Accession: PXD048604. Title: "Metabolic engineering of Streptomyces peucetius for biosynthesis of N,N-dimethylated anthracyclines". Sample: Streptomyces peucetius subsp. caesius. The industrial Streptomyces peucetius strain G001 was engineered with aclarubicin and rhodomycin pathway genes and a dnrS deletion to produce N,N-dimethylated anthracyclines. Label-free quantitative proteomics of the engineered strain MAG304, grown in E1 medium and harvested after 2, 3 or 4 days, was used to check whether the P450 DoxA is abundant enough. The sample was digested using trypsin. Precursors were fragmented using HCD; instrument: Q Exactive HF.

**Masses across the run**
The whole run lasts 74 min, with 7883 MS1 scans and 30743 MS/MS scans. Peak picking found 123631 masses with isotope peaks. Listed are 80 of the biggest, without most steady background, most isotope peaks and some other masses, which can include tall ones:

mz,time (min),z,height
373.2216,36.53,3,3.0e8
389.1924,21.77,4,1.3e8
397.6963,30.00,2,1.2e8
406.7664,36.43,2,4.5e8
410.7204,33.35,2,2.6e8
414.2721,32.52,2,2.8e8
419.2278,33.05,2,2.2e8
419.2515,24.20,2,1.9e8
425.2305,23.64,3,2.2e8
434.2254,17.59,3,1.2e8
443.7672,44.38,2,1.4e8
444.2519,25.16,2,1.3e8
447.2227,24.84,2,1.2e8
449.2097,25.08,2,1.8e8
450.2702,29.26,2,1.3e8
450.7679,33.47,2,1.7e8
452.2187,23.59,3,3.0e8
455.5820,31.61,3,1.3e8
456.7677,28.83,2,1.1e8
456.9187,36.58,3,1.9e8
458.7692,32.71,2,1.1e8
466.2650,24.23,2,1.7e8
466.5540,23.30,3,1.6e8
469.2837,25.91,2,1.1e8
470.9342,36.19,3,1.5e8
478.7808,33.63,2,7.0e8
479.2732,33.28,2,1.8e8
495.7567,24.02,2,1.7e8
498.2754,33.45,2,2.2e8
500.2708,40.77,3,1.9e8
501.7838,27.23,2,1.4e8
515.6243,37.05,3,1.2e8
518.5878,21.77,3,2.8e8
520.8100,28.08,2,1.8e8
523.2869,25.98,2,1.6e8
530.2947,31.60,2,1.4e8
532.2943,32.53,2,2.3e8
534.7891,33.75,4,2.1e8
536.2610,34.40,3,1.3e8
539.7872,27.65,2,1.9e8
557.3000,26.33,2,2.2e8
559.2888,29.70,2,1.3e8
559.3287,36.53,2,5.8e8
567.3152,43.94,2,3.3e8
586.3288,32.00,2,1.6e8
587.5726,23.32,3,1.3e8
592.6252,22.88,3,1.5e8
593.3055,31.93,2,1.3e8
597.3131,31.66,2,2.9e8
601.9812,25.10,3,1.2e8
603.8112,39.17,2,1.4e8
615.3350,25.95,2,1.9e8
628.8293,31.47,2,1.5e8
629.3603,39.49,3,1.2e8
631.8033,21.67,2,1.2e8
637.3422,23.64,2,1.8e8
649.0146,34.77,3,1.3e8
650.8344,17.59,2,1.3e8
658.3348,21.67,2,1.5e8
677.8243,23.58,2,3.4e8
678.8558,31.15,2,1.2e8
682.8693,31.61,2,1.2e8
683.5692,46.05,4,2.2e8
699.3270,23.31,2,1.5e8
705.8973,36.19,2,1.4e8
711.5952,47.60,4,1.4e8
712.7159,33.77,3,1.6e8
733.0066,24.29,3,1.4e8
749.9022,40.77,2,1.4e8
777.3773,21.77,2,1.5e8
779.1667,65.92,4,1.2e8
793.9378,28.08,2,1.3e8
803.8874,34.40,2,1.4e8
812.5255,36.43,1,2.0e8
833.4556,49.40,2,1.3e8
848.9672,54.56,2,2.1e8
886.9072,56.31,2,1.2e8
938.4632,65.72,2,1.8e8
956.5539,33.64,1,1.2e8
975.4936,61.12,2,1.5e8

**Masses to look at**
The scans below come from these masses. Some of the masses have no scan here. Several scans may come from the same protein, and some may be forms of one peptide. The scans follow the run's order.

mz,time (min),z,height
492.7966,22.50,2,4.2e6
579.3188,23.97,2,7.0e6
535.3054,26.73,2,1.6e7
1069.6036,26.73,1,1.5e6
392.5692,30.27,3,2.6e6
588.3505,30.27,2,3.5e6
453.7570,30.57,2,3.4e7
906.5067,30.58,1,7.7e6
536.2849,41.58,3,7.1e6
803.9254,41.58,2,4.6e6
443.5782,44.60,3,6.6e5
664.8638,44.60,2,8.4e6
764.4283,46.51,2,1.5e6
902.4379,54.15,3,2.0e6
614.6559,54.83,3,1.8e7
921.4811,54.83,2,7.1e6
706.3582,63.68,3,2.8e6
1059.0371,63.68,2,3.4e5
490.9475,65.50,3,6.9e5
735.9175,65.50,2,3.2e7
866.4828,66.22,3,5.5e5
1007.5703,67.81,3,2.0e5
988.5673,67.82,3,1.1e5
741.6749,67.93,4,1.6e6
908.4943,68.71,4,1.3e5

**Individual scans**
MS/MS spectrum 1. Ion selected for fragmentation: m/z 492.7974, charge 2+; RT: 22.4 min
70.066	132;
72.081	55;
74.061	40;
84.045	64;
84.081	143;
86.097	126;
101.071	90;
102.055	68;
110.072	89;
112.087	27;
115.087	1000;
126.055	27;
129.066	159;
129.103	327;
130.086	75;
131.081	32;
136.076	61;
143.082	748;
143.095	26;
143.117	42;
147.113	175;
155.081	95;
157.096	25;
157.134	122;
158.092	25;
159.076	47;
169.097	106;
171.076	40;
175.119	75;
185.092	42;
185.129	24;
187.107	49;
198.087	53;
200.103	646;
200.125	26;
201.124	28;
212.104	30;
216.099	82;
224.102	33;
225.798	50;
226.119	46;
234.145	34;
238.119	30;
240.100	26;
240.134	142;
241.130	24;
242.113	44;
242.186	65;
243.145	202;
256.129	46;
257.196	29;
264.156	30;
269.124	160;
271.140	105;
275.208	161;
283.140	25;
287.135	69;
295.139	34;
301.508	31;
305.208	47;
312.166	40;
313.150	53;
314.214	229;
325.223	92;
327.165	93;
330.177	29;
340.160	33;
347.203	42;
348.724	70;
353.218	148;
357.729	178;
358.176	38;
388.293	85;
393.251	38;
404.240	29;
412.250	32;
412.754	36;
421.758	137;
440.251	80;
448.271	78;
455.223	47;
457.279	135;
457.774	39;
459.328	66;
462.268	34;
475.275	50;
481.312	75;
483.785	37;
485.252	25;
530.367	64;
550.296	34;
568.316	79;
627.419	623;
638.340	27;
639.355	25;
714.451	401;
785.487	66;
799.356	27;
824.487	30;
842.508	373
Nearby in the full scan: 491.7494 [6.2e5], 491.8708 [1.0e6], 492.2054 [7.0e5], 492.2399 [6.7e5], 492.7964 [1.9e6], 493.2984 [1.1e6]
Matched peaks:
147.113	y1
275.208	y2
388.293	y3
459.328	y4
530.367	y5
627.419	y6
314.214	y6²⁺
714.451	y7
357.729	y7²⁺
785.487	y8
393.251	y8²⁺
842.508	y9
421.758	y9²⁺
457.279	y10²⁺
143.082	b2
200.103	b3
271.140	b4
358.176	b5
455.223	b6
129.103	y1-H2O
130.086	y1-NH3
257.196	y2-H2O
348.724	y7-H2O²⁺
412.754	y9-H2O²⁺
448.271	y10-H2O²⁺
340.160	b5-H2O
115.087	a2
243.145	a4
330.177	a5
483.785	precursor-H2O²⁺
101.071	int(AG-CO)
129.066	int(AG)
131.081	int(AS-CO)
157.096	int(SP-CO)
157.134	int(AL-CO)
159.076	int(AS)
169.097	int(PA)
185.092	int(SP)
185.129	int(AL)
198.087	int(GAS-H2O)
216.099	int(GAS)
238.119	int(ASP-H2O)
240.134	int(PAA)
242.186	int(LK)
256.129	int(ASP)
287.135	int(AGAS)
313.150	int(GASP)
327.165	int(ASPA)
353.218	int(PAAL)
481.312	int(PAALK)
70.066	immonium P
84.081	immonium K-NH3
86.097	immonium L/I
Leading candidate: AAGASPAALKK, probability 99%
Source protein: Chaperonin GroEL (groL, A0ABY6IDB0)

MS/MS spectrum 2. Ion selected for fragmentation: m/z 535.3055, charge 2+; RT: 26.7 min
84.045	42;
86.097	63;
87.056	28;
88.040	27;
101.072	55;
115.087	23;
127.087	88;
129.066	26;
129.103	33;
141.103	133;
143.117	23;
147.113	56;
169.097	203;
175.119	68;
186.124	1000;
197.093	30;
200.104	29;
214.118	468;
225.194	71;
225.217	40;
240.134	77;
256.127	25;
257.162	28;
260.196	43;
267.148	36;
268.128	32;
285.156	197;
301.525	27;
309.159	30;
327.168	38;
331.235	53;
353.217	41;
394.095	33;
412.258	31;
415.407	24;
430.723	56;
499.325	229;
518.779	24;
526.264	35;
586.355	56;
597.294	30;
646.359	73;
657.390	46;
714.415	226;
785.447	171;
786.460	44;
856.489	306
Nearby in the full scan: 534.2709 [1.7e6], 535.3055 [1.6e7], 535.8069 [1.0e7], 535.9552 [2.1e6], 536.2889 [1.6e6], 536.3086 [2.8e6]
Matched peaks:
147.113	y1
260.196	y2
331.235	y3
499.325	y5
586.355	y6
657.390	y7
714.415	y8
785.447	y9
856.489	y10
214.118	b2
285.156	b3
129.103	y1-H2O
197.093	b2-NH3
267.148	b3-H2O
268.128	b3-NH3
87.056	a1
186.124	a2
257.162	a3
101.072	int(AG-CO)
129.066	int(AG)
141.103	int(PA-CO)
169.097	int(PA)
200.104	int(AAG)
240.134	int(PAA)
256.127	int(ASP)
327.168	int(ASPA)
353.217	int(PAAL)
86.097	immonium L/I
Leading candidate: NVAAGASPAALK, probability 99%
Source protein: Chaperonin GroEL (groL, A0ABY6IDB0)

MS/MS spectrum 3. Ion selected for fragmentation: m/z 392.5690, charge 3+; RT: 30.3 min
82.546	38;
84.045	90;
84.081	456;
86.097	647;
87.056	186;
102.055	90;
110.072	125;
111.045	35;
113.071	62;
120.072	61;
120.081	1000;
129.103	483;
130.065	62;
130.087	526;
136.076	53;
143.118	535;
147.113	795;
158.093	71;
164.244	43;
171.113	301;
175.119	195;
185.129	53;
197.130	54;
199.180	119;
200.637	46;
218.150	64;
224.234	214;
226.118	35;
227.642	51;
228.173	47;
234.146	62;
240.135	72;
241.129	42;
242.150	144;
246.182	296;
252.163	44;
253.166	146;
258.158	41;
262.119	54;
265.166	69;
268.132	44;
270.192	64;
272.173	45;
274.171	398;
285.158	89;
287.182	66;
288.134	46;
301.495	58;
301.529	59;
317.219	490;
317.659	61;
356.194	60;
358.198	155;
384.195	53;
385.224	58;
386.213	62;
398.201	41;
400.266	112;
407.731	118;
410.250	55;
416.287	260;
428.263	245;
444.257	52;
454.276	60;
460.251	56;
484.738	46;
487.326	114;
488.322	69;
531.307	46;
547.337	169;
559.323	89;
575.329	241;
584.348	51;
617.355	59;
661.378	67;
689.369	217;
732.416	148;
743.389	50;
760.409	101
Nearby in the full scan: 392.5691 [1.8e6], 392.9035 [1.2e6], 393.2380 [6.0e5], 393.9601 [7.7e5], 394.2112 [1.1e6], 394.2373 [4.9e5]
Matched peaks:
147.113	y1
246.182	y2
317.219	y3
416.287	y4
487.326	y5
270.192	b2
428.263	b4
575.329	b5
689.369	b6
760.409	b7
129.103	y1-H2O
130.087	y1-NH3
228.173	y2-H2O
584.348	y6-NH3
253.166	b2-NH3
410.250	b4-H2O
743.389	b7-NH3
400.266	a4
547.337	a5
661.378	a6
732.416	a7
143.118	int(AV-CO)
171.113	int(AV)
242.150	int(AVA)
262.119	int(FN)
285.158	int(NAV)
356.194	int(NAVA)
84.081	immonium K-NH3
86.097	immonium L/I
87.056	immonium N
120.081	immonium F
Leading candidate: IRGTFNAVAVK, probability 99%
Source protein: Chaperonin GroEL (groL, A0ABY6IDB0)

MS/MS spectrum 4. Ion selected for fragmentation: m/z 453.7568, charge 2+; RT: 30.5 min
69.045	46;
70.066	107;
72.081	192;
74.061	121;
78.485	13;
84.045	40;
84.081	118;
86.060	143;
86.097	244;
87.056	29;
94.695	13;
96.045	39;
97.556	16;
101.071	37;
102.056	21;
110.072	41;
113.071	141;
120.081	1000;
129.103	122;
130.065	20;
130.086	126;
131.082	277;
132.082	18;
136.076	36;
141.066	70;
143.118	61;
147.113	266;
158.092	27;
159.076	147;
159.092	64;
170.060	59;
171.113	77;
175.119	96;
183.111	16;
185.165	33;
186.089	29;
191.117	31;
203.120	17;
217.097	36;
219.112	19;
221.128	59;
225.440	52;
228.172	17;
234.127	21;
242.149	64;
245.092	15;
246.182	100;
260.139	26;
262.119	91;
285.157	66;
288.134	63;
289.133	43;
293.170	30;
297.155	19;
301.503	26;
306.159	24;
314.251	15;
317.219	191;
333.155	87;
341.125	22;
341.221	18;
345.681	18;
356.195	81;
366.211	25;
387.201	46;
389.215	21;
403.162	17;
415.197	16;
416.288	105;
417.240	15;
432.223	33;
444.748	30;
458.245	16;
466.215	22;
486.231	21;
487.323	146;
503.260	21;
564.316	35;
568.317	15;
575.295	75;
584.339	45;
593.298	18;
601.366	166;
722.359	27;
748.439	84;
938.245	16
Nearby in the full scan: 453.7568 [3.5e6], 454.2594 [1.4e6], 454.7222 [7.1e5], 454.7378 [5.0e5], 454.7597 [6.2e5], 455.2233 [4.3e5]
Against scan 3, the neutral mass is about 269.19 Da lighter. Shared peaks include scan 3's y1, y2, y3, y4 and y5. Moved by the same mass: scan 3's b4 to 159.076 (b2 here).
Matched peaks:
147.113	y1
246.182	y2
317.219	y3
416.288	y4
487.323	y5
601.366	y6
748.439	y7
159.076	b2
129.103	y1-H2O
130.086	y1-NH3
228.172	y2-H2O
584.339	y6-NH3
366.211	y7-NH3²⁺
141.066	b2-H2O
288.134	b3-H2O
403.162	b4-NH3
131.082	a2
444.748	precursor-H2O²⁺
143.118	int(AV-CO)
158.092	int(NA-CO)
171.113	int(AV)
186.089	int(NA)
242.149	int(AVA)
262.119	int(FN)
285.157	int(NAV)
333.155	int(FNA)
341.221	int(AVAV)
356.195	int(NAVA)
432.223	int(FNAV)
72.081	immonium V
74.061	immonium T
84.081	immonium K-NH3
87.056	immonium N
120.081	immonium F
Leading candidate: GTFNAVAVK, probability 99%
Source protein: Chaperonin GroEL (groL, A0ABY6IDB0)

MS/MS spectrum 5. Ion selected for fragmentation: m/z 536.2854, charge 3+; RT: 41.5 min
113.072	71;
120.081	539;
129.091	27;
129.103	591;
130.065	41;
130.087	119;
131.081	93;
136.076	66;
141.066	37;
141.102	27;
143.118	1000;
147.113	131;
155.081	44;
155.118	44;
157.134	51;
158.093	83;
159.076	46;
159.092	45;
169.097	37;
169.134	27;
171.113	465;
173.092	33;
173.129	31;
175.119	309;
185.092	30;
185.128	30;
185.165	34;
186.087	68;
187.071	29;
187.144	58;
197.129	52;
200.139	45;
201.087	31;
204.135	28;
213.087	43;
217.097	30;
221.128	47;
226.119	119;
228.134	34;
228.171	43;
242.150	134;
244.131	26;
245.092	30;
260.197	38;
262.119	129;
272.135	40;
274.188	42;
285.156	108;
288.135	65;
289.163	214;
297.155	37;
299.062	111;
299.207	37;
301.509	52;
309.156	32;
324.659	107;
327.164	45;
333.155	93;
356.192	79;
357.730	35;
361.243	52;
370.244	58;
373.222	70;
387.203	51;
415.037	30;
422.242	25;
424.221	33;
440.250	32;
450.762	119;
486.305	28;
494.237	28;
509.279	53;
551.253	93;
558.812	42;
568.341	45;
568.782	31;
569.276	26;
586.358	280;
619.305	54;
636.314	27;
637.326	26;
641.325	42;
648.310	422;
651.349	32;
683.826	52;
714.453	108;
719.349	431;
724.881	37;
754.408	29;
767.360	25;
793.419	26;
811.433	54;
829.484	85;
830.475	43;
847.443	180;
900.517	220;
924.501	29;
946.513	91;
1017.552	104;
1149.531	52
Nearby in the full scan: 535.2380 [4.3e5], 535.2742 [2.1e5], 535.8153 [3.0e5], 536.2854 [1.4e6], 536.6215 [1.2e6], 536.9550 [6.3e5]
Against scan 4, the neutral mass is about 700.34 Da heavier. The peaks in common include scan 4's b2. Shifted by that mass: scan 4's y1 to 847.443 (y8 here), y2 to 946.513 (y9 here), y3 to 1017.552 (y10 here).
Matched peaks:
175.119	y1
494.237	y4
551.253	y5
648.310	y6
324.659	y6²⁺
719.349	y7
847.443	y8
424.221	y8²⁺
946.513	y9
1017.552	y10
509.279	y10²⁺
558.812	y11²⁺
651.349	y13²⁺
724.881	y14²⁺
159.076	b2
158.093	y1-NH3
272.135	y2-H2O
141.066	b2-H2O
288.135	b3-H2O
131.081	a2
226.119	int(APG)
242.150	int(AVA)
262.119	int(GFG)
285.156	int(NAV)
299.207	int(AVK)
333.155	int(FNA)
356.192	int(NAVA)
370.244	int(AVKA)
120.081	immonium F
Leading candidate: GTFNAVAVKAPGFGDR, probability 99%
Source protein: Chaperonin GroEL (groL, A0ABY6IDB0)

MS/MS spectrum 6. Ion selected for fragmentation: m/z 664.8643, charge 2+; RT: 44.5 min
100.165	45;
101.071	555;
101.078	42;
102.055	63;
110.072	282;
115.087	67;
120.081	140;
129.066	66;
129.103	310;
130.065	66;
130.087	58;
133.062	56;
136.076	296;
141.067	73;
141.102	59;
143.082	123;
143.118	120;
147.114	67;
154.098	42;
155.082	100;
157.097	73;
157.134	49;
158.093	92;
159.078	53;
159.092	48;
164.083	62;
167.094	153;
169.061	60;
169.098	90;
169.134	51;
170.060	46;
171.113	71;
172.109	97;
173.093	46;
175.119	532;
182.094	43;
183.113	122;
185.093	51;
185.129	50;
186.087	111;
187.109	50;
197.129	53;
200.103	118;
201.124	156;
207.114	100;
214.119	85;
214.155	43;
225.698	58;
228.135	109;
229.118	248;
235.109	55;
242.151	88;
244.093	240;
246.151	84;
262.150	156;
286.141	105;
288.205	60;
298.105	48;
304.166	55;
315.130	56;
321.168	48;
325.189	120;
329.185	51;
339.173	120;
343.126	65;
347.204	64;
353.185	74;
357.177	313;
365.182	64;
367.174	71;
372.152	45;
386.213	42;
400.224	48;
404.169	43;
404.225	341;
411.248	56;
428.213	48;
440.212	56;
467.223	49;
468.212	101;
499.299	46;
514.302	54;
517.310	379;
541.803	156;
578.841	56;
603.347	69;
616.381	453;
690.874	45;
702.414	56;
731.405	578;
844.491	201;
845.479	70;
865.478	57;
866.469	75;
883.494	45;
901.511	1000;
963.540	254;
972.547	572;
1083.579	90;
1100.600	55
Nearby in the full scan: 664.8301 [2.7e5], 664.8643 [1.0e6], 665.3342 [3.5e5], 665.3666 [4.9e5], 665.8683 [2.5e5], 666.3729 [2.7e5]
Matched peaks:
175.119	y1
347.204	y3
404.225	y4
517.310	y5
616.381	y6
731.405	y7
844.491	y8
901.511	y9
972.547	y10
1100.600	y11
229.118	b2
357.177	b3
428.213	b4
1083.579	b11
158.093	y1-NH3
386.213	y4-H2O
499.299	y5-H2O
883.494	y9-H2O
541.803	y11-H2O²⁺
467.223	b5-H2O
468.212	b5-NH3
201.124	a2
329.185	a3
129.066	int(AG)
141.067	int(GT-H2O)
143.118	int(GL-CO)
155.082	int(TA-H2O)
159.078	int(GT)
171.113	int(GL)
172.109	int(QA-CO)
173.093	int(TA)
200.103	int(QA)
242.151	int(AGL)
244.093	int(DQ)
286.141	int(GLD)
315.130	int(DQA)
372.152	int(DQAG)
101.071	immonium Q
Leading candidate: LDQAGLDVLGTAR, probability 99%
Source protein: Chaperonin GroEL (groL, A0ABY6IDB0)

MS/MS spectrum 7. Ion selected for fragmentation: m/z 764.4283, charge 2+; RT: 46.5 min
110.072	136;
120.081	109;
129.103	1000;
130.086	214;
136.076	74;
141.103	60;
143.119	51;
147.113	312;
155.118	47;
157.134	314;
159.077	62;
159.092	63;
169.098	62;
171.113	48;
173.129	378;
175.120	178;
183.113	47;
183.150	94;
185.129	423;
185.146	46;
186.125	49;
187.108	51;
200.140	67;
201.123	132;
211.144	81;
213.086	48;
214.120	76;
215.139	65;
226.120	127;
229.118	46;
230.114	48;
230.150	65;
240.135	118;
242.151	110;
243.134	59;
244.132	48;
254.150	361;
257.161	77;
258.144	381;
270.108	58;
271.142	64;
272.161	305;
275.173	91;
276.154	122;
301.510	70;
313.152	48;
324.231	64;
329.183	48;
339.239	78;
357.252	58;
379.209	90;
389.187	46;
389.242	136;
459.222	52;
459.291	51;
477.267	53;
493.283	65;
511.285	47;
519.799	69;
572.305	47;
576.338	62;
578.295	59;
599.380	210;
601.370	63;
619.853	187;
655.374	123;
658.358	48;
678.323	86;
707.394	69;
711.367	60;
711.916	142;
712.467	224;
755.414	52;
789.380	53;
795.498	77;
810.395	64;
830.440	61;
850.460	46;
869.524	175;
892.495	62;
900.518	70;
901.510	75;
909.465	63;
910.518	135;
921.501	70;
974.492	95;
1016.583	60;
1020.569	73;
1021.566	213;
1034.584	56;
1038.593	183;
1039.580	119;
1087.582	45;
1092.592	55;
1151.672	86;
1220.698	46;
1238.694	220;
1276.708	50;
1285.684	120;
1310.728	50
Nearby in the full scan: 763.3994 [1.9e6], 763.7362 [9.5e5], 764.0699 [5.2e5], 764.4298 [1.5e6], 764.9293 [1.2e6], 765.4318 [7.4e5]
Matched peaks:
147.113	y1
276.154	y2
389.242	y3
599.380	y5
712.467	y6
900.518	y7
572.305	y9²⁺
185.129	b2
272.161	b3
129.103	y1-H2O
130.086	y1-NH3
258.144	y2-H2O
1238.694	y10-H2O
619.853	y10-H2O²⁺
254.150	b3-H2O
157.134	a2
755.414	precursor-H2O²⁺
324.231	int(LPL)
329.183	int(SIQ)
Leading candidate: IASIQDM(+57.02)LPLLEK, probability 65%
Source protein: Chaperonin GroEL (groL, A0ABY6IDB0), if the peptide is right

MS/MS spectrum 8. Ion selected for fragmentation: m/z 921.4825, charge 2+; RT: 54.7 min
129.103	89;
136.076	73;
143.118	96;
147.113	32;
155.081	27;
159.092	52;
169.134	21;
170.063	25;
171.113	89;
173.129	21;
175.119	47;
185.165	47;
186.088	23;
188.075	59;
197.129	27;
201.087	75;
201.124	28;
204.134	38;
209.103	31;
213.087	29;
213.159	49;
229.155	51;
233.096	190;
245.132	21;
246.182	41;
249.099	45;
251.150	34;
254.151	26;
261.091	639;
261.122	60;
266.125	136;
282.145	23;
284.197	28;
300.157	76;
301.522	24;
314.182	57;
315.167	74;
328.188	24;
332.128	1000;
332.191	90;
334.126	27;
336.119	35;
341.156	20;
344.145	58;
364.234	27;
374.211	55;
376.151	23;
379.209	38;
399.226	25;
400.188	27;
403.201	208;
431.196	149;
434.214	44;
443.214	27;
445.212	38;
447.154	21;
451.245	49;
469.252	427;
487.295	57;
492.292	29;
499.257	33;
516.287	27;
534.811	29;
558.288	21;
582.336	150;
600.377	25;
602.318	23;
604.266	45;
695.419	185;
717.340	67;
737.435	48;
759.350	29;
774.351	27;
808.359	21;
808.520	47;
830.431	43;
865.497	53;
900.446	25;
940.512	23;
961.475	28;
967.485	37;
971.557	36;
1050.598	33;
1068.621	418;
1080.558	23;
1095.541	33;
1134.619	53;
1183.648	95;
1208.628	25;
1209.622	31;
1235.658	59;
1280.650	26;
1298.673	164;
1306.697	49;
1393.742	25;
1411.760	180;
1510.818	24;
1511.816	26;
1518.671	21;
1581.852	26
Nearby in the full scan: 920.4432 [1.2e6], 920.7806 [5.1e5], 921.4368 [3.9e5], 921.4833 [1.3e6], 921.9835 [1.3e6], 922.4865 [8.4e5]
Matched peaks:
147.113	y1
204.134	y2
332.191	y3
469.252	y4
582.336	y5
695.419	y6
1068.621	y9
534.811	y9²⁺
1183.648	y10
1298.673	y11
1411.760	y12
1510.818	y13
1581.852	y14
261.091	b2
332.128	b3
431.196	b4
129.103	y1-H2O
314.182	y3-H2O
315.167	y3-NH3
1393.742	y12-H2O
233.096	a2
403.201	a4
143.118	int(AV-CO)
171.113	int(AV)
185.165	int(VL-CO)
186.088	int(QG)
201.087	int(EA)
213.087	int(DP)
213.159	int(VL)
251.150	int(IH)
261.122	int(PY)
266.125	int(HQ)
282.145	int(EAV-H2O)
284.197	int(AVL)
300.157	int(EAV)
328.188	int(VLD)
344.145	int(LDD)
364.234	int(LIH)
376.151	int(DPY)
379.209	int(IHQ)
399.226	int(AVLD)
443.214	int(VLDD)
487.295	int(PYIL)
492.292	int(LIHQ)
600.377	int(PYILI)
737.435	int(PYILIH)
136.076	immonium Y
1511.816	y13 M+1
Leading candidate: MEAVLDDPYILIHQGK, probability 99%
Source protein: Chaperonin GroEL (groL, A0ABY6IDB0)

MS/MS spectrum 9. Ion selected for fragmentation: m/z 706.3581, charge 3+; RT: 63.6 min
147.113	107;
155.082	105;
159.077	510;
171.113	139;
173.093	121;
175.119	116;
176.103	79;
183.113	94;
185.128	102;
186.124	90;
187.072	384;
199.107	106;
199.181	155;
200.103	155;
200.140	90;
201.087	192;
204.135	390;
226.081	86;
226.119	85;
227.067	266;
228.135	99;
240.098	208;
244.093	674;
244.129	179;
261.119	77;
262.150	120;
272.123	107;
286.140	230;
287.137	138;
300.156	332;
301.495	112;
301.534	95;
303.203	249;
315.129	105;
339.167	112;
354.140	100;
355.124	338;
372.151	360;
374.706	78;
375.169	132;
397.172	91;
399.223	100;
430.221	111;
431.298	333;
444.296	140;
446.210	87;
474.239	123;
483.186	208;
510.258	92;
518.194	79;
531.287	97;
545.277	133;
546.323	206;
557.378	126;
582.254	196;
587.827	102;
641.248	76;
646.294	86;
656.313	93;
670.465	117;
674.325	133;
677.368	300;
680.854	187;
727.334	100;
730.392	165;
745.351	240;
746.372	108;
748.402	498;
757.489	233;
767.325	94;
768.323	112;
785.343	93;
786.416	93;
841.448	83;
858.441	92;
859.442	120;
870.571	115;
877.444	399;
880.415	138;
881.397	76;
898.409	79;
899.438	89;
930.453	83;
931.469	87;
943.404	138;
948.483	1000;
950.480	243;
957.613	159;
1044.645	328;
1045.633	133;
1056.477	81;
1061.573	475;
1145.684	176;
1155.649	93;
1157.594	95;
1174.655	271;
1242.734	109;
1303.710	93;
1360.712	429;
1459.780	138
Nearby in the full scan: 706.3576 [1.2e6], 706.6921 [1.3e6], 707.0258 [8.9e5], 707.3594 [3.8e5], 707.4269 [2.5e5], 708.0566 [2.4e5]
Matched peaks:
147.113	y1
204.135	y2
303.203	y3
431.298	y4
546.323	y5
677.368	y6
748.402	y7
374.706	y7²⁺
877.444	y8
948.483	y9
1061.573	y10
531.287	y10²⁺
1174.655	y11
587.827	y11²⁺
1303.710	y12
1360.712	y13
680.854	y13²⁺
1459.780	y14
730.392	y14²⁺
858.441	y16²⁺
159.077	b2
287.137	b3
943.404	b9
1056.477	b10
186.124	y2-H2O
859.442	y8-H2O
430.221	y8-H2O²⁺
931.469	y9-NH3
641.248	b6-NH3
899.438	b17-NH3²⁺
173.093	int(AE-CO)
185.128	int(IA)
187.072	int(GE)
200.103	int(AQ)
200.140	int(QV-CO)
201.087	int(AE)
228.135	int(QV)
244.093	int(QD)
244.129	int(DK)
272.123	int(AEA)
286.140	int(VGE)
300.156	int(GEL)
315.129	int(AQD)
372.151	int(QDQ)
375.169	int(MDK)
399.223	int(VGEL)
446.210	int(AMDK)
474.239	int(MDKV)
Leading candidate: SAQDQQVGELIAEAMDKVGK, probability 99%
Source protein: Chaperonin GroEL (groL, A0ABY6IDB0)

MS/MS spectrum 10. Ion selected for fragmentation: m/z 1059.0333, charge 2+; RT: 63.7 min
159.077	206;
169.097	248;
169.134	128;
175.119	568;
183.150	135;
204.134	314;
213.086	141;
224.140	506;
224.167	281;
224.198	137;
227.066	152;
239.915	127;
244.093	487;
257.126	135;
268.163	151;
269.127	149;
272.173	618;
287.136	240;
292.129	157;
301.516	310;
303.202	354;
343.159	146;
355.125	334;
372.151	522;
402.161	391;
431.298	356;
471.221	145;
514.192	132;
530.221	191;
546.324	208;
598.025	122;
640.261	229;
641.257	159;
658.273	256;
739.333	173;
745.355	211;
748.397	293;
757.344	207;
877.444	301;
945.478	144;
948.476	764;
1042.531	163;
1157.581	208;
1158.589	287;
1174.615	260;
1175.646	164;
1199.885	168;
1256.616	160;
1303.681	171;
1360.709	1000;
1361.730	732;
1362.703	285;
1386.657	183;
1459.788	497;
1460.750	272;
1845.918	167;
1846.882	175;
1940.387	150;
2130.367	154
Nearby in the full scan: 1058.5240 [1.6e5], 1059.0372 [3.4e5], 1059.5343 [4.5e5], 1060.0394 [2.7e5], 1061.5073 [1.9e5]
Same neutral mass as scan 9, in a different charge state and at about the same time. Recurring here: that scan's y4, y5, y7, y8, y9, y12, y13 and y14.
Matched peaks:
204.134	y2
303.202	y3
431.298	y4
546.324	y5
748.397	y7
877.444	y8
948.476	y9
1303.681	y12
1360.709	y13
1459.788	y14
159.077	b2
287.136	b3
402.161	b4
530.221	b5
658.273	b6
757.344	b7
269.127	b3-H2O
640.261	b6-H2O
641.257	b6-NH3
739.333	b7-H2O
244.093	int(QD)
257.126	int(QQ)
372.151	int(QDQ)
471.221	int(DQQV)
Leading candidate: SAQDQQVGELIAEAMDKVGK, probability 99%
Source protein: Chaperonin GroEL (groL, A0ABY6IDB0)

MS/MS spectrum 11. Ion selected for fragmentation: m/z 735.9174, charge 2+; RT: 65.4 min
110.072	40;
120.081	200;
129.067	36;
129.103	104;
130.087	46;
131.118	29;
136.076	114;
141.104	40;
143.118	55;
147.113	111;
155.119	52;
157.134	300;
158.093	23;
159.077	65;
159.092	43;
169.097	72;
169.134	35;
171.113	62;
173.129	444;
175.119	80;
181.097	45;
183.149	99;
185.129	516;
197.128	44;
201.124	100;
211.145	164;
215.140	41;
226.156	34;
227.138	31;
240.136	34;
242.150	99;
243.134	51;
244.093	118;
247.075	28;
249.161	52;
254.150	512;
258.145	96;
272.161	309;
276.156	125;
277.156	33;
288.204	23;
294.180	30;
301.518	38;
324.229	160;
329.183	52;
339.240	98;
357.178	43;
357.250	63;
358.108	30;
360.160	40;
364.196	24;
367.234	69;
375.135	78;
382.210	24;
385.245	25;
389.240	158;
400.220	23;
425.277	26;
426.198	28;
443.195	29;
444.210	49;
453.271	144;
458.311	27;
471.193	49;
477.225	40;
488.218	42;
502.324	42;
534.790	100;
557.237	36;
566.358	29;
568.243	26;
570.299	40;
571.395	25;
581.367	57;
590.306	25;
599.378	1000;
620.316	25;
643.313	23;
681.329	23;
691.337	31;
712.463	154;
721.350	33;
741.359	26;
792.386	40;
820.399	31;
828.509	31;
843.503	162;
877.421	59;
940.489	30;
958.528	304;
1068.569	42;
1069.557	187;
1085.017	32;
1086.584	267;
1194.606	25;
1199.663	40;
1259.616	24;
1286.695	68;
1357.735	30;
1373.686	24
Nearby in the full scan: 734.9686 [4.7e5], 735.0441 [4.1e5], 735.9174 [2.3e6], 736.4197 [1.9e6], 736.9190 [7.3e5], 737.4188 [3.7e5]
Matched peaks:
147.113	y1
276.156	y2
389.240	y3
502.324	y4
599.378	y5
712.463	y6
843.503	y7
958.528	y8
1086.584	y9
1199.663	y10
1286.695	y11
1357.735	y12
185.129	b2
272.161	b3
385.245	b4
129.103	y1-H2O
130.087	y1-NH3
258.145	y2-H2O
581.367	y5-H2O
1068.569	y9-H2O
1069.557	y9-NH3
534.790	y9-H2O²⁺
254.150	b3-H2O
367.234	b4-H2O
741.359	b7-H2O
157.134	a2
357.250	a4
159.077	int(AS)
173.129	int(SI-CO)
183.149	int(LP-CO)
201.124	int(SI)
211.145	int(LP)
215.140	int(LE-CO)
242.150	int(IQ)
243.134	int(LE)
244.093	int(QD)
247.075	int(DM)
324.229	int(LPL)
329.183	int(SIQ)
357.178	int(IQD)
360.160	int(DML)
375.135	int(QDM)
400.220	int(ASIQ)
444.210	int(SIQD)
453.271	int(PLLE)
488.218	int(IQDM)
Leading candidate: IASIQDMLPLLEK, probability 99%
Source protein: Chaperonin GroEL (groL, A0ABY6IDB0)

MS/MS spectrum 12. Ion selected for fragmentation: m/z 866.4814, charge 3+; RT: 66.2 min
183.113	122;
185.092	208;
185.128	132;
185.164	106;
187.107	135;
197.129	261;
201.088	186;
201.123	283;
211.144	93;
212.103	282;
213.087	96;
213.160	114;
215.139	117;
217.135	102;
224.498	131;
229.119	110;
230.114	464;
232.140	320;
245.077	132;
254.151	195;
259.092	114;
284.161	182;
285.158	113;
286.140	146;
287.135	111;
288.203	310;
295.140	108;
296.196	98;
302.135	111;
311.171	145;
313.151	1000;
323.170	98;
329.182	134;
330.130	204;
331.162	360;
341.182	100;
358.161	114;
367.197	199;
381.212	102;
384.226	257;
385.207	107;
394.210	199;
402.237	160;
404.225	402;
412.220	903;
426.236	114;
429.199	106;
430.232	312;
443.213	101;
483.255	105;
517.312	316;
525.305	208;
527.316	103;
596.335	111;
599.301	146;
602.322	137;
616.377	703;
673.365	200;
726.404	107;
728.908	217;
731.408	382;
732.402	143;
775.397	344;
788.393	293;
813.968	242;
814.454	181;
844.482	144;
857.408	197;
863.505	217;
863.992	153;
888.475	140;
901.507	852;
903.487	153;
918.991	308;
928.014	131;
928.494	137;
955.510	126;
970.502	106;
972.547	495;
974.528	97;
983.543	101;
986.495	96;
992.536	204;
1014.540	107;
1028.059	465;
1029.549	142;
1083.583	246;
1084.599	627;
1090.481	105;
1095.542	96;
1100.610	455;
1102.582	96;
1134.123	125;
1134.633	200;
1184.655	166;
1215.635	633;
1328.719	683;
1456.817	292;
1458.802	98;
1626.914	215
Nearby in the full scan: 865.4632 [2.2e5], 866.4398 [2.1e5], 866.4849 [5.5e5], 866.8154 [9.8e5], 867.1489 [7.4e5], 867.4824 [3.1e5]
Relative to scan 6, the neutral mass is about 1268.71 Da heavier. The peaks in common include scan 6's y4, y5, y6, y7, y8, y9, y10 and y11.
Matched peaks:
404.225	y4
517.312	y5
616.377	y6
731.408	y7
844.482	y8
901.507	y9
972.547	y10
1100.610	y11
1215.635	y12
1328.719	y13
1456.817	y14
728.908	y14²⁺
1626.914	y16
813.968	y16²⁺
863.505	y17²⁺
928.014	y18²⁺
992.536	y19²⁺
1028.059	y20²⁺
1084.599	y21²⁺
1134.123	y22²⁺
1184.655	y23²⁺
230.114	b3
331.162	b4
430.232	b5
955.510	y10-NH3
1083.583	y11-NH3
983.543	y19-H2O²⁺
212.103	b3-H2O
313.151	b4-H2O
412.220	b5-H2O
525.305	b6-H2O
596.335	b7-H2O
402.237	a5
183.113	int(TV-H2O)
185.128	int(IA)
185.164	int(VI-CO)
201.088	int(AE)
201.123	int(TV)
213.160	int(VI)
229.119	int(EV)
259.092	int(EE)
286.140	int(EVG)
329.182	int(GATV)
330.130	int(AEE)
358.161	int(EEV)
385.207	int(GLDV)
429.199	int(AEEV)
443.213	int(IAEE)
1134.633	y22²⁺ M+1
Leading candidate: TGATVIAEEVGLKLDQAGLDVLGTAR, probability 99%
Source protein: Chaperonin GroEL (groL, A0ABY6IDB0)

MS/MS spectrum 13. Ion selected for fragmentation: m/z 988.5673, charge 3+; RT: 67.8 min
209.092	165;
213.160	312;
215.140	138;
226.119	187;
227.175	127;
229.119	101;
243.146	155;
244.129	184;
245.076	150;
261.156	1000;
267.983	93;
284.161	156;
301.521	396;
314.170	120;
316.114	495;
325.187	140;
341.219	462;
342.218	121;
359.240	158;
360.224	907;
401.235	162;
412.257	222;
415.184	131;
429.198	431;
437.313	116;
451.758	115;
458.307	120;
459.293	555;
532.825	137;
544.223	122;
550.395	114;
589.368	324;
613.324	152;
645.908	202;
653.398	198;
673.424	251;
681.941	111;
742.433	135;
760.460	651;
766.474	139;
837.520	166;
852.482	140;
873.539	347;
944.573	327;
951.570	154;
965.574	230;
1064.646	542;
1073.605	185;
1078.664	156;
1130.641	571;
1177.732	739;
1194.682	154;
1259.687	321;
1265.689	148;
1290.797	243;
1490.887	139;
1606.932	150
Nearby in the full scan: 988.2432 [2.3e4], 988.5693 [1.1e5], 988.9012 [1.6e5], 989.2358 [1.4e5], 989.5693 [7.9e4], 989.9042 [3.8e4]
Matched peaks:
261.156	y2
360.224	y3
459.293	y4
673.424	y6
760.460	y7
873.539	y8
944.573	y9
1073.605	y10
1130.641	y11
1259.687	y12
213.160	b2
341.219	b3
412.257	b4
613.324	b7
951.570	b10
1064.646	b11
532.825	b11²⁺
1177.732	b12
589.368	b12²⁺
1290.797	b13
645.908	b13²⁺
1490.887	b15
243.146	y2-H2O
244.129	y2-NH3
742.433	y7-H2O
215.140	int(TL)
227.175	int(LL)
229.119	int(VE)
245.076	int(ED)
314.170	int(IAE)
316.114	int(AED)
415.184	int(AEDV)
429.198	int(IAED)
437.313	int(PLLI)
550.395	int(PLLII)
Leading candidate: VIQAGGSKPLLIIAEDVEGEALSTLVVNK, probability 99%
Source protein: Chaperonin GroEL (groL, A0ABY6IDB0)

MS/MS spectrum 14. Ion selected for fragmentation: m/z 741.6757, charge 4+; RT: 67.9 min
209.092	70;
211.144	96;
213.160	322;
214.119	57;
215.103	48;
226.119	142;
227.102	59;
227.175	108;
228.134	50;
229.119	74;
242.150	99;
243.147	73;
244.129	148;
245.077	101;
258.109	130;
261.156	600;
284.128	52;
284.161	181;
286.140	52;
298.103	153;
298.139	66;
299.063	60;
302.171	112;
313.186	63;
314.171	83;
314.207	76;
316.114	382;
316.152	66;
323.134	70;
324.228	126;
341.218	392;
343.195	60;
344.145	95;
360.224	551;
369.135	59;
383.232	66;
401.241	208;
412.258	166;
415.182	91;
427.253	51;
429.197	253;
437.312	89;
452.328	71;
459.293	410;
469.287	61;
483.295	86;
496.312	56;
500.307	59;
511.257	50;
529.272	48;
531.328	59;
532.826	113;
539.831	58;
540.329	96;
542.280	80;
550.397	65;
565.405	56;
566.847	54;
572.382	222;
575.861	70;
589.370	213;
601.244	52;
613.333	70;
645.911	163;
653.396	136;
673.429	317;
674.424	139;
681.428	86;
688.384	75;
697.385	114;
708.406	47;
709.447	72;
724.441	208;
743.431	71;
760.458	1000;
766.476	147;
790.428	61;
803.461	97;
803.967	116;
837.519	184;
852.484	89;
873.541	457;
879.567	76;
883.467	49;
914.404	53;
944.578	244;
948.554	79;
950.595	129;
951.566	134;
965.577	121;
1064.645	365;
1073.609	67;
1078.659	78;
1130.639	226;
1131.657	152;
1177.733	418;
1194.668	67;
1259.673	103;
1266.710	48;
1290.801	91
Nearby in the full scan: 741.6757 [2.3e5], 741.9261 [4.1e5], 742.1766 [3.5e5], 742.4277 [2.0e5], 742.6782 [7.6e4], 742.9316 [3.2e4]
The same neutral mass as scan 13, in a different charge state and at about the same time. Recurring here: scan 13's y4, y6, y7, y8, y9, y10, y11 and y12.
Matched peaks:
261.156	y2
360.224	y3
459.293	y4
572.382	y5
673.429	y6
760.458	y7
873.541	y8
944.578	y9
1073.609	y10
1130.639	y11
1259.673	y12
213.160	b2
341.218	b3
412.258	b4
613.333	b7
951.566	b10
1064.645	b11
532.826	b11²⁺
1177.733	b12
589.370	b12²⁺
1290.801	b13
645.911	b13²⁺
681.428	b14²⁺
803.461	b16²⁺
243.147	y2-H2O
244.129	y2-NH3
343.195	y3-NH3
743.431	y7-NH3
211.144	int(PL)
214.119	int(VN)
215.103	int(DV)
227.175	int(LL)
229.119	int(VE)
242.150	int(IQ)
245.077	int(ED)
258.109	int(GEA)
284.161	int(LST-H2O)
286.140	int(VEG)
298.103	int(AED-H2O)
302.171	int(LST)
313.186	int(IQA)
314.171	int(IAE)
314.207	int(TLV)
316.114	int(AED)
324.228	int(PLL)
344.145	int(EDV)
401.241	int(STLV)
415.182	int(AEDV)
427.253	int(IIAE)
429.197	int(IAED)
437.312	int(PLLI)
550.397	int(PLLII)
803.967	b16²⁺ M+1
Leading candidate: VIQAGGSKPLLIIAEDVEGEALSTLVVNK, probability 99%
Source protein: Chaperonin GroEL (groL, A0ABY6IDB0)

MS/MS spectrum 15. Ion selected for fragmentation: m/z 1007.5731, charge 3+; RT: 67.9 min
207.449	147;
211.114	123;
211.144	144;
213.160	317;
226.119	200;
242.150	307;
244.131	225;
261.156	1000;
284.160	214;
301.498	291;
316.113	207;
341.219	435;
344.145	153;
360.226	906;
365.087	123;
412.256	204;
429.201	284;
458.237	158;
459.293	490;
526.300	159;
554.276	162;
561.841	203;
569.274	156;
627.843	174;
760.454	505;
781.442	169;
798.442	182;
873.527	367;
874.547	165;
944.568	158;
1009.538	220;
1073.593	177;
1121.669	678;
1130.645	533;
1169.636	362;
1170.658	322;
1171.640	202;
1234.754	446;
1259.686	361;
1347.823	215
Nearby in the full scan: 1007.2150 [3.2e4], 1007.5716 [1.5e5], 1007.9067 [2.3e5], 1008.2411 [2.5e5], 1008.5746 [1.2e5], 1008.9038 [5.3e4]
Relative to scan 13, the neutral mass is about 57.02 Da heavier. Recurring here: scan 13's b3, b4, y2, y3, y4, y7, y11 and y12. Moved by the same mass: scan 13's b11 to 1121.669, b12 to 1234.754.
Matched peaks:
261.156	y2
360.226	y3
459.293	y4
760.454	y7
1130.645	y11
1259.686	y12
213.160	b2
341.219	b3
412.256	b4
526.300	b6
798.442	b8
1121.669	b11
1234.754	b12
244.131	y2-NH3
211.144	int(PL)
242.150	int(IQ)
316.113	int(AED)
344.145	int(EDV)
429.201	int(IAED)
Leading candidate: VIQAGGSK(+57.02)PLLIIAEDVEGEALSTLVVNK, probability 70%
Source protein: Chaperonin GroEL (groL, A0ABY6IDB0), if the peptide is right

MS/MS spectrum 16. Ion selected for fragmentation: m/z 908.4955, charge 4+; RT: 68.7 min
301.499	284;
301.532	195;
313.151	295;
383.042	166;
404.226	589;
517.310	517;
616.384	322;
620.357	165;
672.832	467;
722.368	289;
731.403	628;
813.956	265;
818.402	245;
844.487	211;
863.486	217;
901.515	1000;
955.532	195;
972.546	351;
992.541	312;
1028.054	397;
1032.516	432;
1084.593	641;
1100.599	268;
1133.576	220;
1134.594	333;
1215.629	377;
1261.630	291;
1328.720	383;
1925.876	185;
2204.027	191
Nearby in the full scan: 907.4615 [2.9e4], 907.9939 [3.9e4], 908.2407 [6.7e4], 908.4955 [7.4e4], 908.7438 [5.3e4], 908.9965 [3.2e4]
Matched peaks:
404.226	y4
517.310	y5
616.384	y6
731.403	y7
844.487	y8
901.515	y9
972.546	y10
1100.599	y11
1215.629	y12
1328.720	y13
813.956	y16²⁺
863.486	y17²⁺
992.541	y19²⁺
1028.054	y20²⁺
1084.593	y21²⁺
818.402	b8
1032.516	b10
1133.576	b11
1261.630	b13
955.532	y10-NH3
672.832	b14-H2O²⁺
722.368	b15-H2O²⁺
Leading candidate: KAMLGDMATLTGATVIAEEVGLKLDQAGLDVLGTAR selected as M+2, probability 99%
Source protein: Chaperonin GroEL (groL, A0ABY6IDB0)

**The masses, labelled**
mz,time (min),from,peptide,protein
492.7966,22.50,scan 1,AAGASPAALKK,groL
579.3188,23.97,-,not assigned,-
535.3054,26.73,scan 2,NVAAGASPAALK,groL
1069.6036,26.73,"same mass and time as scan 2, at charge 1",NVAAGASPAALK,groL
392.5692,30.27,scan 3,IRGTFNAVAVK,groL
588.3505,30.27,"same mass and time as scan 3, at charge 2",IRGTFNAVAVK,groL
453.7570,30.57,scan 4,GTFNAVAVK,groL
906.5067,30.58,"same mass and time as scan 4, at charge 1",GTFNAVAVK,groL
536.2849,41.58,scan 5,GTFNAVAVKAPGFGDR,groL
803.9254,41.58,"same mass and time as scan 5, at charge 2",GTFNAVAVKAPGFGDR,groL
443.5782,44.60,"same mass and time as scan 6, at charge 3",LDQAGLDVLGTAR,groL
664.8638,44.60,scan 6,LDQAGLDVLGTAR,groL
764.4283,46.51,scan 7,IASIQDM(+57.02)LPLLEK (uncertain),"groL, if the peptide is right"
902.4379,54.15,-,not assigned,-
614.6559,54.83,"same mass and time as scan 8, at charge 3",MEAVLDDPYILIHQGK,groL
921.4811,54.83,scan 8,MEAVLDDPYILIHQGK,groL
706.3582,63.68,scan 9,SAQDQQVGELIAEAMDKVGK,groL
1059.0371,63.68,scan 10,SAQDQQVGELIAEAMDKVGK,groL
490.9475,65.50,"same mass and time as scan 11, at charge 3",IASIQDMLPLLEK,groL
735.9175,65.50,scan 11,IASIQDMLPLLEK,groL
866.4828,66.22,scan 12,TGATVIAEEVGLKLDQAGLDVLGTAR,groL
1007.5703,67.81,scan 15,VIQAGGSK(+57.02)PLLIIAEDVEGEALSTLVVNK (uncertain),"groL, if the peptide is right"
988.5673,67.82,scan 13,VIQAGGSKPLLIIAEDVEGEALSTLVVNK,groL
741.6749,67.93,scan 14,VIQAGGSKPLLIIAEDVEGEALSTLVVNK,groL
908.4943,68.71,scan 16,KAMLGDMATLTGATVIAEEVGLKLDQAGLDVLGTAR selected as M+2,groL

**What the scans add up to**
- Scans 1, 2, 3, 4, 5, 6, 8, 9, 10, 11, 12, 13, 14 and 16: 12 peptides of Chaperonin GroEL (groL, A0ABY6IDB0). These scans cover residues 105-117, 150-169, 209-284 and 286-321 of its 542 residues. Scans 7 and 15 may belong here too.